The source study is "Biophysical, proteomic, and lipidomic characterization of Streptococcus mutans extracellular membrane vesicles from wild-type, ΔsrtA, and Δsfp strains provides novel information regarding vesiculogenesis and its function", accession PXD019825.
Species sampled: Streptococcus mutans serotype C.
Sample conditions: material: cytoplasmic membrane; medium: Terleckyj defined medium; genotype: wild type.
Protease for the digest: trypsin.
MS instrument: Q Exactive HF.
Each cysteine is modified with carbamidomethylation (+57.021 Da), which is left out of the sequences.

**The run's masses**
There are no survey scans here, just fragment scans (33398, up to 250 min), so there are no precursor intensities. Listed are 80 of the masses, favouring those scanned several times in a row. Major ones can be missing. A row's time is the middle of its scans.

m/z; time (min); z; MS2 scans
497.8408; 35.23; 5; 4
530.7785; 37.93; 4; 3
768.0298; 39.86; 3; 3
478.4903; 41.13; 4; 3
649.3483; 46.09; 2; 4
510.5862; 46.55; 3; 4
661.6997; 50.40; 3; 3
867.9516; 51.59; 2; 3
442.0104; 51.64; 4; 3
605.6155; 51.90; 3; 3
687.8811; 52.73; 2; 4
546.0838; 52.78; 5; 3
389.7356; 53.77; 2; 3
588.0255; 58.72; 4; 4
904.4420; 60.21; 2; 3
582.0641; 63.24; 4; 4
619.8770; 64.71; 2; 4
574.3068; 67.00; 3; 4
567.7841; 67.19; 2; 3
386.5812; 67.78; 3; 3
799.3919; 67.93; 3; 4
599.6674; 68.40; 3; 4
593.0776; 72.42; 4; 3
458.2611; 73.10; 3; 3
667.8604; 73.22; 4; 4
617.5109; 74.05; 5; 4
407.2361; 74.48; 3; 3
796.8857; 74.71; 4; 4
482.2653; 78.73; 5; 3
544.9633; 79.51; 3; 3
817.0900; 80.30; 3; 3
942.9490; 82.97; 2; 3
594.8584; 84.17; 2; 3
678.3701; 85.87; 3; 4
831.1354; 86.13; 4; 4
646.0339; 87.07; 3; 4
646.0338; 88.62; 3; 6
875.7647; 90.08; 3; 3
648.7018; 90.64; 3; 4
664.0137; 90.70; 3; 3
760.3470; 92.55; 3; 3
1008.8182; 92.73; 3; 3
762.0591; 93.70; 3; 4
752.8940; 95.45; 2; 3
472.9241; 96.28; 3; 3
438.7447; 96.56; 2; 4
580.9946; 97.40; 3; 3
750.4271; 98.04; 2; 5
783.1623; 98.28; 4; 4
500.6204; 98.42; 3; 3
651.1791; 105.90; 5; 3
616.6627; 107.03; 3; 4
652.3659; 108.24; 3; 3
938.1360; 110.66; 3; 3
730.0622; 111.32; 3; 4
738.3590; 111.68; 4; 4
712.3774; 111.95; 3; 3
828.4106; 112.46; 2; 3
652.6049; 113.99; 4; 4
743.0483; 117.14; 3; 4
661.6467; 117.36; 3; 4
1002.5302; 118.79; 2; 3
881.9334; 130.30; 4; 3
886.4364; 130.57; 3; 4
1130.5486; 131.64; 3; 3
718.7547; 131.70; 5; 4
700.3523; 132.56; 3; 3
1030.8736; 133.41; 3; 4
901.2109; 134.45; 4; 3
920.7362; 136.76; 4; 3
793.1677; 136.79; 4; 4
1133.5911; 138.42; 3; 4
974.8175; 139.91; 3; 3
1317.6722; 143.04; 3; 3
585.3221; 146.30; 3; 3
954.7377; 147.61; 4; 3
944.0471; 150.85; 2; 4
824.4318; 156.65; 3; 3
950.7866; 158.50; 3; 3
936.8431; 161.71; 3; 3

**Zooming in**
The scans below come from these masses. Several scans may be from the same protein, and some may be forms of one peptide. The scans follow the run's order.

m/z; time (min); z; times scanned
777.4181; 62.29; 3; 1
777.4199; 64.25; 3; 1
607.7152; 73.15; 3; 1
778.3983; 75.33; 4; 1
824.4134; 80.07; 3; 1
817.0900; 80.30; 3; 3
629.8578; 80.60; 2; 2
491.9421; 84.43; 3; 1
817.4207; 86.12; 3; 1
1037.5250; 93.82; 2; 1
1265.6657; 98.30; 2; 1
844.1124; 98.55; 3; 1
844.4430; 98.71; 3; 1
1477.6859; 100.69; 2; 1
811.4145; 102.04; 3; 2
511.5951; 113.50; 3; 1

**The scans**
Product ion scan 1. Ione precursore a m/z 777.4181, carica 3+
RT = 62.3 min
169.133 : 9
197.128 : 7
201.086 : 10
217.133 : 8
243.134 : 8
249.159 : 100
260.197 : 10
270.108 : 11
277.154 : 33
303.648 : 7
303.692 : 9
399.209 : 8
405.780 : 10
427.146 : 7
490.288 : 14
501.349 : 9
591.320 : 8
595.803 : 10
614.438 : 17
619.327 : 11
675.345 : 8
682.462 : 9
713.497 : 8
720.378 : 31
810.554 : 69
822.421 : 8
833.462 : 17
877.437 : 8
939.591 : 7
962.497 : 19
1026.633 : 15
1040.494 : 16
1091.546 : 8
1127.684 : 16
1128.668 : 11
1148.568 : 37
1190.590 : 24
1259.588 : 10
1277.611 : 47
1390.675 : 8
Peptide candidates:
1) KEIAFSNSYYTSEPVLVVRK - strong
What each peak is: 810.554 y7; 614.438 y5; 1127.684 y10; 1040.494 b9; 1026.633 y9; 405.780 y7^2+; 501.349 y4; 877.437 b8; 713.497 y6; 939.591 y8
Apparently also in the isolation window: YLEGEEITETELK/2 at m/z 777.38, with 260.197 y2; 277.154 b2; 490.288 y4; 619.327 y5; 720.378 y6; 833.462 y7; 962.497 y8; 1091.546 y9; 1148.568 y10; 1277.611 y11

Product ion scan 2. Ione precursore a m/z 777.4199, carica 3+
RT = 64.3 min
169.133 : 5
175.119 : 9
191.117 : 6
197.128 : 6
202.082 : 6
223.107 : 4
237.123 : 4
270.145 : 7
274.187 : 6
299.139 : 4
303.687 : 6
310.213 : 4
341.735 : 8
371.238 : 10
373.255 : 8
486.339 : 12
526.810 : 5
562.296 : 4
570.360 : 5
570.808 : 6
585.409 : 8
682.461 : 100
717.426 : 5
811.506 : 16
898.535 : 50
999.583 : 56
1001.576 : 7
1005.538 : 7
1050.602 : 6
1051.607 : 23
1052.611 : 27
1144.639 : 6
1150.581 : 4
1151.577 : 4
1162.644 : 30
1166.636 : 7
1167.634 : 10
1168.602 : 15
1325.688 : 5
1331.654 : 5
Peptide candidates:
1) KKEIAFSNSYYTSEPVLVVR - very strong
What each peak is: 682.461 y6; 999.583 y9; 898.535 y8; 1162.644 y10; 811.506 y7; 1168.602 b10; 486.339 y4; 175.119 y1; 341.735 y6^2+; 585.409 y5; 373.255 y3; 1005.538 b9; 1144.639 y10-18; 202.082 int(SN); 274.187 y2; 197.128 int(PV); 169.133 int(PV-28); 1331.654 b11; 717.426 b6; 570.360 b5; 1151.577 b10-17; 1150.581 b10-18; 310.213 int(PVL)

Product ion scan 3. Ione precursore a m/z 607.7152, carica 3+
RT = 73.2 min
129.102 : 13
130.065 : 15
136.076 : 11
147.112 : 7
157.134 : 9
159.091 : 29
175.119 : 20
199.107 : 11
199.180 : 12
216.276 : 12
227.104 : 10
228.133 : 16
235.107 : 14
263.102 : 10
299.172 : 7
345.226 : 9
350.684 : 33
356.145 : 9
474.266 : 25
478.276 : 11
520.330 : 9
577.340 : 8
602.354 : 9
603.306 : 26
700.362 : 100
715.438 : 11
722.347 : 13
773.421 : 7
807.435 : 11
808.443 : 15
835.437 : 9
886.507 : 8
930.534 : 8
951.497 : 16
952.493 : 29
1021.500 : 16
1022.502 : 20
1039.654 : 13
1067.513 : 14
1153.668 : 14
Peptide candidates:
1) GAVAVLAVTPENKLVIVK - weak
What each peak is: 228.133 b3; 1039.654 y9; 129.102 y1-18; 520.330 y9^2+; 147.112 y1; 299.172 b4
Apparently also in the isolation window: GKIM[Oxidation]FEIADVPEEVAR/3 at m/z 607.31, with 175.119 y1; 345.226 y3; 474.266 y4; 603.306 y5; 700.362 y6; 835.437 b7; 1021.500 b9

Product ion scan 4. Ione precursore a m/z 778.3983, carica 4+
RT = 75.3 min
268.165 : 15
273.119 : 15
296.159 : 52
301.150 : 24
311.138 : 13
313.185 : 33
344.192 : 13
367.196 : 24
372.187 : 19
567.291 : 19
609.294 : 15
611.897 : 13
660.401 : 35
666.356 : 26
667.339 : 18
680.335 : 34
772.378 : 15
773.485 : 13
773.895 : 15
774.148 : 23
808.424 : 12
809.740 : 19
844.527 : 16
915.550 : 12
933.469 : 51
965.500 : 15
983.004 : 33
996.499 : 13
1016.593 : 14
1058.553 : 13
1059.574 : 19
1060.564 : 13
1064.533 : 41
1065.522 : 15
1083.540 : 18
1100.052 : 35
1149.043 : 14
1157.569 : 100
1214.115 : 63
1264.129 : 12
Peptide candidates:
1) QALASNVIDAYVSERPEALSSTKANSNFK - strong
What each peak is: 1157.569 y21^2+; 1214.115 y22^2+; 296.159 b3-17; 933.469 y17^2+; 1064.533 y19^2+; 1100.052 y20^2+; 680.335 y6; 313.185 b3; 983.004 y18^2+; 666.356 b7-18; 301.150 int(SNV); 367.196 b4-17; 774.148 precursor-17^4+; 567.291 b6-18; 809.740 y22^3+; 372.187 int(ASNV); 1083.540 y10; 667.339 b7-17; 273.119 int(ASN); 965.500 b10-18; 773.895 precursor-18^4+; 609.294 y5; 1065.522 y10-18; 1149.043 y21-17^2+; 996.499 y9; 808.424 y7

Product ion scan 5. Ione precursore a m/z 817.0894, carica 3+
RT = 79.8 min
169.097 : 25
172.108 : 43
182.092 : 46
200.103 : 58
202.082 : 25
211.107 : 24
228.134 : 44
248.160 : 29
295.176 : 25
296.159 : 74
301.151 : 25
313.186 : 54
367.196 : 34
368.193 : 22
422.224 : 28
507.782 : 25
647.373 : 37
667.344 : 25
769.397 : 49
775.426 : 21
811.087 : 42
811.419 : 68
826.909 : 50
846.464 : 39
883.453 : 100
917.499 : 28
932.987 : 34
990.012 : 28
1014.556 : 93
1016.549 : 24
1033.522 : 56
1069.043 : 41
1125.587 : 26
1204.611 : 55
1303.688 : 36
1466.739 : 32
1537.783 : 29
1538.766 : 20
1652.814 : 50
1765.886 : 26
Against scan 4, the neutral mass is about 661.32 Da lighter. The peaks in common include that scan's b3. Shifted by that mass, divided by the ion's charge: scan 4's y10 to 422.224 (y4 here), y20^2+ to 769.397 (y14^2+ here), y21^2+ to 826.909 (y15^2+ here), y22^2+ to 883.453 (y16^2+ here).
Peptide candidates:
1) QALASNVIDAYVSERPEALSSTK - very strong
What each peak is: 883.453 y16^2+; 296.159 b3-17; 811.419 precursor-17^3+; 200.103 b2; 1033.522 y19^2+; 1204.611 y11; 313.186 b3; 1652.814 y15; 826.909 y15^2+; 769.397 y14^2+; 182.092 b2-18; 172.108 a2; 811.087 precursor-18^3+; 1069.043 y20^2+; 1303.688 y12; 367.196 b4-17; 932.987 y17^2+; 1466.739 y13; 248.160 y2; 1537.783 y14; 422.224 y4; 990.012 y18^2+; 1765.886 y16; 1125.587 y21^2+; 301.151 int(SNV); 295.176 b3-18; 202.082 int(SN); 667.344 b7-17; 368.193 y7^2+

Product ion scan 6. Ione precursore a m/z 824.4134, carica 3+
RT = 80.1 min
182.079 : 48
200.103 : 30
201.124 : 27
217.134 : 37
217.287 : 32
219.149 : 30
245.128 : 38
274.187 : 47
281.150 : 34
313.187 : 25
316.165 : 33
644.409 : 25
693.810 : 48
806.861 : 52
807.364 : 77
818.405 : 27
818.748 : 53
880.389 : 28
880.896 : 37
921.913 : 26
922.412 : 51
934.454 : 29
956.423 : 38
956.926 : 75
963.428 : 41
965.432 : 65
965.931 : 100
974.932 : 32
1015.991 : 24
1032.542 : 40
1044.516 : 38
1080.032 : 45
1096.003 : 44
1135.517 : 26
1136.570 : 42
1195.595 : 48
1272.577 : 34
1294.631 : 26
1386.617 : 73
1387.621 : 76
Peptide candidates:
1) QALASNVIDAYVSERPEALSSTK with a sodium ion in place of a proton (+21.982 Da) (unlocalised) - very weak
What each peak is: 818.748 precursor-17^3+; 1080.032 y20^2+; 1136.570 y21^2+; 1044.516 y19^2+; 200.103 b2; 934.454 b9; 818.405 precursor-18^3+; 313.187 b3

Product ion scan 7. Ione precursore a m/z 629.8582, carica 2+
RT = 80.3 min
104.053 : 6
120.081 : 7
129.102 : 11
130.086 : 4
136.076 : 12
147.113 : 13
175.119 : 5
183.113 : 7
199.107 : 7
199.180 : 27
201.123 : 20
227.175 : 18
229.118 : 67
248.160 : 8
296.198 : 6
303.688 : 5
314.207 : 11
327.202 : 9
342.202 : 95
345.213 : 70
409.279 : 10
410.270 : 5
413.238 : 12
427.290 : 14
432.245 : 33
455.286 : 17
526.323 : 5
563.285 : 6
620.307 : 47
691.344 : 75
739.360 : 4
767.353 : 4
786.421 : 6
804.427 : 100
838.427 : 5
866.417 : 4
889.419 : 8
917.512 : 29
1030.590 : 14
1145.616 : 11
Peptide candidates:
1) IDLIIAGMSPTK - very strong
What each peak is: 804.427 y8; 342.202 b3; 691.344 y7; 345.213 y3; 229.118 b2; 620.307 y6; 432.245 y4; 917.512 y9; 199.180 int(LI-28); 201.123 a2; 227.175 int(LI); 455.286 b4; 427.290 a4; 1030.590 y10; 147.113 y1; 314.207 a3; 129.102 y1-18; 1145.616 y11; 327.202 y3-18; 248.160 y2; 199.107 int(PT); 104.053 immonium M; 786.421 y8-18; 563.285 y5; 130.086 y1-17

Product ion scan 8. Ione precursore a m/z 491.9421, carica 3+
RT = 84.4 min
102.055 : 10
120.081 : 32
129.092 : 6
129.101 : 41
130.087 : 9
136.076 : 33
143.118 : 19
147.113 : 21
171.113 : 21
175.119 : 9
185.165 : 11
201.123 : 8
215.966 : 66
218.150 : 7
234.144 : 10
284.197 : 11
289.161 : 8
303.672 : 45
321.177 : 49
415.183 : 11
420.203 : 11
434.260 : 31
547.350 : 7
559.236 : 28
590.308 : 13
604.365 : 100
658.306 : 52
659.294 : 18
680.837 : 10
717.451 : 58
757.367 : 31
Peptide candidates:
1) DKDAEVVLGLLSSK - very strong
What each peak is: 604.365 y6; 717.451 y7; 658.306 b6; 321.177 y3; 129.101 y1-18; 757.367 b7; 434.260 y4; 559.236 b5; 171.113 int(LG); 147.113 y1; 143.118 int(LG-28); 284.197 int(LGL); 415.183 int(DAEV); 234.144 y2; 102.055 immonium E; 130.087 y1-17; 201.123 int(LS); 547.350 y5

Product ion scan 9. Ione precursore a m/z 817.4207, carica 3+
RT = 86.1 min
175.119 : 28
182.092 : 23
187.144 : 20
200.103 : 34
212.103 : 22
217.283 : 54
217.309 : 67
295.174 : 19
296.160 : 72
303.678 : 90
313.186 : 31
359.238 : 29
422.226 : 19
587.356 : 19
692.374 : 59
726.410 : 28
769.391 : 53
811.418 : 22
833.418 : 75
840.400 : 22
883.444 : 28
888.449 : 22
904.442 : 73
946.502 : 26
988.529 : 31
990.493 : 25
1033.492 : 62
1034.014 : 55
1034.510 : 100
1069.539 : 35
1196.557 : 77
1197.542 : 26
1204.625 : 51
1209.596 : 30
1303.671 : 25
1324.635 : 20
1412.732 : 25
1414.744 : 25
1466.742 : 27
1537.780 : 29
Relative to scan 5, this peptide measures about 0.99 Da heavier. Shared peaks include scan 5's b3, y4, y11, y12, y13, y14, y14^2+ and y16^2+. Shifted by that mass, divided by the ion's charge: scan 5's y18^2+ to 990.493, y19^2+ to 1034.014, y20^2+ to 1069.539.
Peptide candidates:
1) QALASN[Deamidated]VIDAYVSERPEALSSTK - very strong
What each peak is: 1034.510 y19^2+ iso1; 303.678 y6^2+; 296.160 b3-17; 1034.014 y19^2+; 769.391 y14^2+; 1204.625 y11; 1069.539 y20^2+; 200.103 b2; 313.186 b3; 988.529 y9; 1537.780 y14; 883.444 y16^2+; 1466.742 y13; 990.493 y18^2+; 1303.671 y12; 182.092 b2-18; 811.418 precursor-18^3+; 295.174 b3-18; 422.226 y4

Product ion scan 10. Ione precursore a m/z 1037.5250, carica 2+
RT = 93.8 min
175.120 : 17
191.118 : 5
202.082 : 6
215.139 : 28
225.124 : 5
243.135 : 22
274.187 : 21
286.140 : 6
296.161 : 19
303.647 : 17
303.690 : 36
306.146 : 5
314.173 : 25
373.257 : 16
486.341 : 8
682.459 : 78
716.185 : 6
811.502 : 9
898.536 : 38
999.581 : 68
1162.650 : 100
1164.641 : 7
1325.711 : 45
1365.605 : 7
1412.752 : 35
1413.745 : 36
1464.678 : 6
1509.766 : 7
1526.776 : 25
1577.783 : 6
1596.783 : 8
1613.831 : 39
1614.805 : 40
Relative to scan 2, this peptide measures about 256.20 Da lighter. Shared peaks include scan 2's y2, y3, y4, y6, y7, y8, y9 and y10.
Peptide candidates:
1) EIAFSNSYYTSEPVLVVR - very strong
What each peak is: 1162.650 y10; 682.459 y6; 999.581 y9; 1325.711 y11; 1613.831 y14; 898.536 y8; 1413.745 y12 iso1; 1412.752 y12; 215.139 a2; 314.173 b3; 1526.776 y13; 243.135 b2; 274.187 y2; 296.161 b3-18; 175.120 y1; 373.257 y3; 811.502 y7; 1596.783 y14-17; 486.341 y4; 1509.766 y13-17; 202.082 int(SN); 225.124 b2-18; 306.146 int(AFS)

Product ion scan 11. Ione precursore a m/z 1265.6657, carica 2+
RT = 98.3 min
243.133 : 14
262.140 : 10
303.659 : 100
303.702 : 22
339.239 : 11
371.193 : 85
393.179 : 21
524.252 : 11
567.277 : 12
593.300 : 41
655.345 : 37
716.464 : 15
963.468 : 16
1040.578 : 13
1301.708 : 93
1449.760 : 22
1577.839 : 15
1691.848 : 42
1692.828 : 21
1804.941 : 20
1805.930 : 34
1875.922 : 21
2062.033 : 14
Peptide candidates:
1) IEQVNAALDQFPLKEQISLMDK - strong
What each peak is: 1301.708 y11; 371.193 b3; 1691.848 y14; 593.300 y5; 655.345 b6; 1805.930 y15 iso1; 393.179 y3; 1804.941 y15; 963.468 y8; 243.133 b2; 567.277 b5-17; 339.239 int(PLK); 262.140 y2

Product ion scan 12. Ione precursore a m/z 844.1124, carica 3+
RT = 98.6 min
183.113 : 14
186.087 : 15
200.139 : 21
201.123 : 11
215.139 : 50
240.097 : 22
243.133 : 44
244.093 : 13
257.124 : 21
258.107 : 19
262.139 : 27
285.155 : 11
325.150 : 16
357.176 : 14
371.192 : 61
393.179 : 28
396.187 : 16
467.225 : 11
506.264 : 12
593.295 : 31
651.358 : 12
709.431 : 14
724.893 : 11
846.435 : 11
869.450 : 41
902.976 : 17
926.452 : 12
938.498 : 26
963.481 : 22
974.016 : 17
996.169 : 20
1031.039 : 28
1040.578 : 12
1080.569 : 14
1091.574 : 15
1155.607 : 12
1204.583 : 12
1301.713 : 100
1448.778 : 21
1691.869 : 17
Same neutral mass as scan 11, in a different charge state and at about the same time. Recurring here: that scan's b2, b3, y2, y3, y5, y8, y11 and y14.
Peptide candidates:
1) IEQVNAALDQFPLKEQISLMDK - very strong
What each peak is: 1301.713 y11; 371.192 b3; 215.139 a2; 243.133 b2; 593.295 y5; 393.179 y3; 1031.039 y18^2+; 262.139 y2; 938.498 y16^2+; 963.481 y8; 240.097 int(EQ-18); 257.124 int(NAA); 1448.778 y12; 258.107 int(EQ); 902.976 y15^2+; 974.016 y17^2+; 1691.869 y14; 186.087 int(NA); 1091.574 y9; 183.113 int(IS-18); 1080.569 y19^2+; 357.176 int(EQV); 244.093 int(DQ); 506.264 y4; 651.358 y11^2+; 846.435 y14^2+; 201.123 int(IS); 724.893 y12^2+; 285.155 int(VNA)

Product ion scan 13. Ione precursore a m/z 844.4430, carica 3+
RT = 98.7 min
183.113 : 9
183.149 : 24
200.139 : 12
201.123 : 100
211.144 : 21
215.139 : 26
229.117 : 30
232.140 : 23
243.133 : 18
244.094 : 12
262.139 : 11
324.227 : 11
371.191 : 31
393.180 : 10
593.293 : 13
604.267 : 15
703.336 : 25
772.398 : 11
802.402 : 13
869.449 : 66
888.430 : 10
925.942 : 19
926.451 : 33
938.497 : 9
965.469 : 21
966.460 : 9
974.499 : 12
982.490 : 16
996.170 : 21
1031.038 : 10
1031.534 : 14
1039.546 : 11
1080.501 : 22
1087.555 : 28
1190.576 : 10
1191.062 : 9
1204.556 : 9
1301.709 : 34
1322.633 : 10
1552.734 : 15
Peptide candidates:
1) IEQVNAALDQFPLKEQISLMDK via the M+1 peak - moderate
2) IEQVN[Deamidated]AALDQFPLKEQISLMDK - very weak
What each peak is under the best match: 1301.709 y11; 371.191 b3; 215.139 a2; 243.133 b2; 1031.534 y18^2+ iso1; 593.293 y5; 262.139 y2; 393.180 y3; 1031.038 y18^2+; 938.497 y16^2+

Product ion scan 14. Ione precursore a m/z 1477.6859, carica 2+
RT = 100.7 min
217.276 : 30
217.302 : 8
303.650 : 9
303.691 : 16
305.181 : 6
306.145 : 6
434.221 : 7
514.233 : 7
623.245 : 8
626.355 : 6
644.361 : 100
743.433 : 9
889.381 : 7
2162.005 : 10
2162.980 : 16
Peptide candidates:
1) VGMEAAYAPFNWTQDNSSNGAVPIEGTK - weak
What each peak is: 644.361 y6; 2162.005 y20; 743.433 y7; 434.221 y4; 626.355 y6-18; 305.181 y3; 306.145 int(AAY)

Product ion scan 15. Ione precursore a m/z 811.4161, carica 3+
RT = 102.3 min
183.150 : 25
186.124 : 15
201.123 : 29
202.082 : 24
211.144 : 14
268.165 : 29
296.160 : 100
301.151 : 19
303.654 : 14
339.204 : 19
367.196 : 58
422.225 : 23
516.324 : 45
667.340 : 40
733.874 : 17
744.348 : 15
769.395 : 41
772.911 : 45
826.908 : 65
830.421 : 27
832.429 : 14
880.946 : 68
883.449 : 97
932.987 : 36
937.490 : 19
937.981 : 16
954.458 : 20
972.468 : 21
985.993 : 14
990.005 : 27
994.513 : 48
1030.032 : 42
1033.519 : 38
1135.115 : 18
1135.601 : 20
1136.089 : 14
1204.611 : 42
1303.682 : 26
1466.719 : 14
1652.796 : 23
Against scan 5, this peptide measures about 17.02 Da lighter. Recurring here: scan 5's y12, y14^2+, y15, y15^2+, y16^2+, y17^2+, y18^2+ and y19^2+. Shifted by that mass: that scan's b3 to 296.160.
Peptide candidates:
1) [Gln->pyro-Glu]-QALASNVIDAYVSERPEALSSTK - very strong
What each peak is: 296.160 b3; 883.449 y16^2+; 826.908 y15^2+; 367.196 b4; 1204.611 y11; 769.395 y14^2+; 667.340 b7; 1033.519 y19^2+; 932.987 y17^2+; 201.123 int(LS); 268.165 a3; 990.005 y18^2+; 1303.682 y12; 202.082 int(SN); 422.225 y4; 1652.796 y15; 301.151 int(SNV); 339.204 a4; 733.874 y13^2+

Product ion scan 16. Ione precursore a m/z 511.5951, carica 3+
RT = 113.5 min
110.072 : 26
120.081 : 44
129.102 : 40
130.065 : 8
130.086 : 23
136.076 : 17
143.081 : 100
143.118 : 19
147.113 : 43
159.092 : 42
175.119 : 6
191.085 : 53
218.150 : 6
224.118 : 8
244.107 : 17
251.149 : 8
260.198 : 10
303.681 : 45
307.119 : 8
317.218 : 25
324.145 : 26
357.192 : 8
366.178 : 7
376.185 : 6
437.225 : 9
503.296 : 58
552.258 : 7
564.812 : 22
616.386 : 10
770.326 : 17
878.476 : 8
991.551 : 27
Peptide candidates:
1) SMWHLDFIWGLK - very strong
What each peak is: 503.296 y4; 191.085 a2; 120.081 immonium F; 147.113 y1; 159.092 immonium W; 129.102 y1-18; 991.551 y8; 324.145 int(WH); 110.072 immonium H; 317.218 y3; 130.086 y1-17; 564.812 y9^2+; 770.326 b6; 244.107 int(WG); 260.198 y2; 616.386 y5; 437.225 int(WHL); 878.476 y7; 251.149 int(HL); 357.192 int(IWG); 366.178 int(HLD); 552.258 int(WHLD); 376.185 int(LDF)

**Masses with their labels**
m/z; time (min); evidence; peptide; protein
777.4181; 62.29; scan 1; KEIAFSNSYYTSEPVLVVRK; ABC transporter substrate-binding protein/permease (A0AAX1K1S9)
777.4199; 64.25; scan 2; KKEIAFSNSYYTSEPVLVVR; ABC transporter substrate-binding protein/permease (A0AAX1K1S9)
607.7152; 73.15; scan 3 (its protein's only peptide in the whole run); GAVAVLAVTPENKLVIVK (uncertain); NUDIX hydrolase (A0AAX1K2M3), if the peptide is right (rests on one peptide)
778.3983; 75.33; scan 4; QALASNVIDAYVSERPEALSSTKANSNFK; ABC transporter substrate-binding protein/permease (A0AAX1K1S9)
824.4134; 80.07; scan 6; QALASNVIDAYVSERPEALSSTK with a sodium ion in place of a proton (+21.982 Da); the site is not settled (only a guess); ABC transporter substrate-binding protein/permease (A0AAX1K1S9), if the peptide is right
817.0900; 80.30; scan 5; QALASNVIDAYVSERPEALSSTK; ABC transporter substrate-binding protein/permease (A0AAX1K1S9)
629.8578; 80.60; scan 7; IDLIIAGMSPTK; ABC transporter substrate-binding protein/permease (A0AAX1K1S9)
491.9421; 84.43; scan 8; DKDAEVVLGLLSSK; Cobalamin-independent methionine synthase II family protein (A0AAX1K2Z1)
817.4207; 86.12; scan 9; QALASN[Deamidated]VIDAYVSERPEALSSTK; ABC transporter substrate-binding protein/permease (A0AAX1K1S9)
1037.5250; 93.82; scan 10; EIAFSNSYYTSEPVLVVR; ABC transporter substrate-binding protein/permease (A0AAX1K1S9)
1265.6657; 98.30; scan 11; IEQVNAALDQFPLKEQISLMDK; ABC transporter substrate-binding protein/permease (A0AAX1K1S9)
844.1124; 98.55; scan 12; IEQVNAALDQFPLKEQISLMDK; ABC transporter substrate-binding protein/permease (A0AAX1K1S9)
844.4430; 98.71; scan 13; IEQVNAALDQFPLKEQISLMDK via the M+1 peak (uncertain); ABC transporter substrate-binding protein/permease (A0AAX1K1S9), if the peptide is right
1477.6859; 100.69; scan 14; VGMEAAYAPFNWTQDNSSNGAVPIEGTK (uncertain); ABC transporter substrate-binding protein/permease (A0AAX1K1S9), if the peptide is right
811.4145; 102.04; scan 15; [Gln->pyro-Glu]-QALASNVIDAYVSERPEALSSTK; ABC transporter substrate-binding protein/permease (A0AAX1K1S9)
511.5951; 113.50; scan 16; SMWHLDFIWGLK; Cobalamin-independent methionine synthase II family protein (A0AAX1K2Z1)

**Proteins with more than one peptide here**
- Scans 1, 2, 4, 5, 7, 9, 10, 11, 12 and 15: 7 peptides of ABC transporter substrate-binding protein/permease (IGS65_006610, A0AAX1K1S9). These scans cover residues 98-109, 112-132, 182-210 and 238-259 of its 517 residues. Scans 6, 13 and 14 may belong here too.
- Scans 8 and 16: 2 peptides of Cobalamin-independent methionine synthase II family protein (IGS65_001245, A0AAX1K2Z1). These scans cover residues 73-84 and 304-317 of its 381 residues.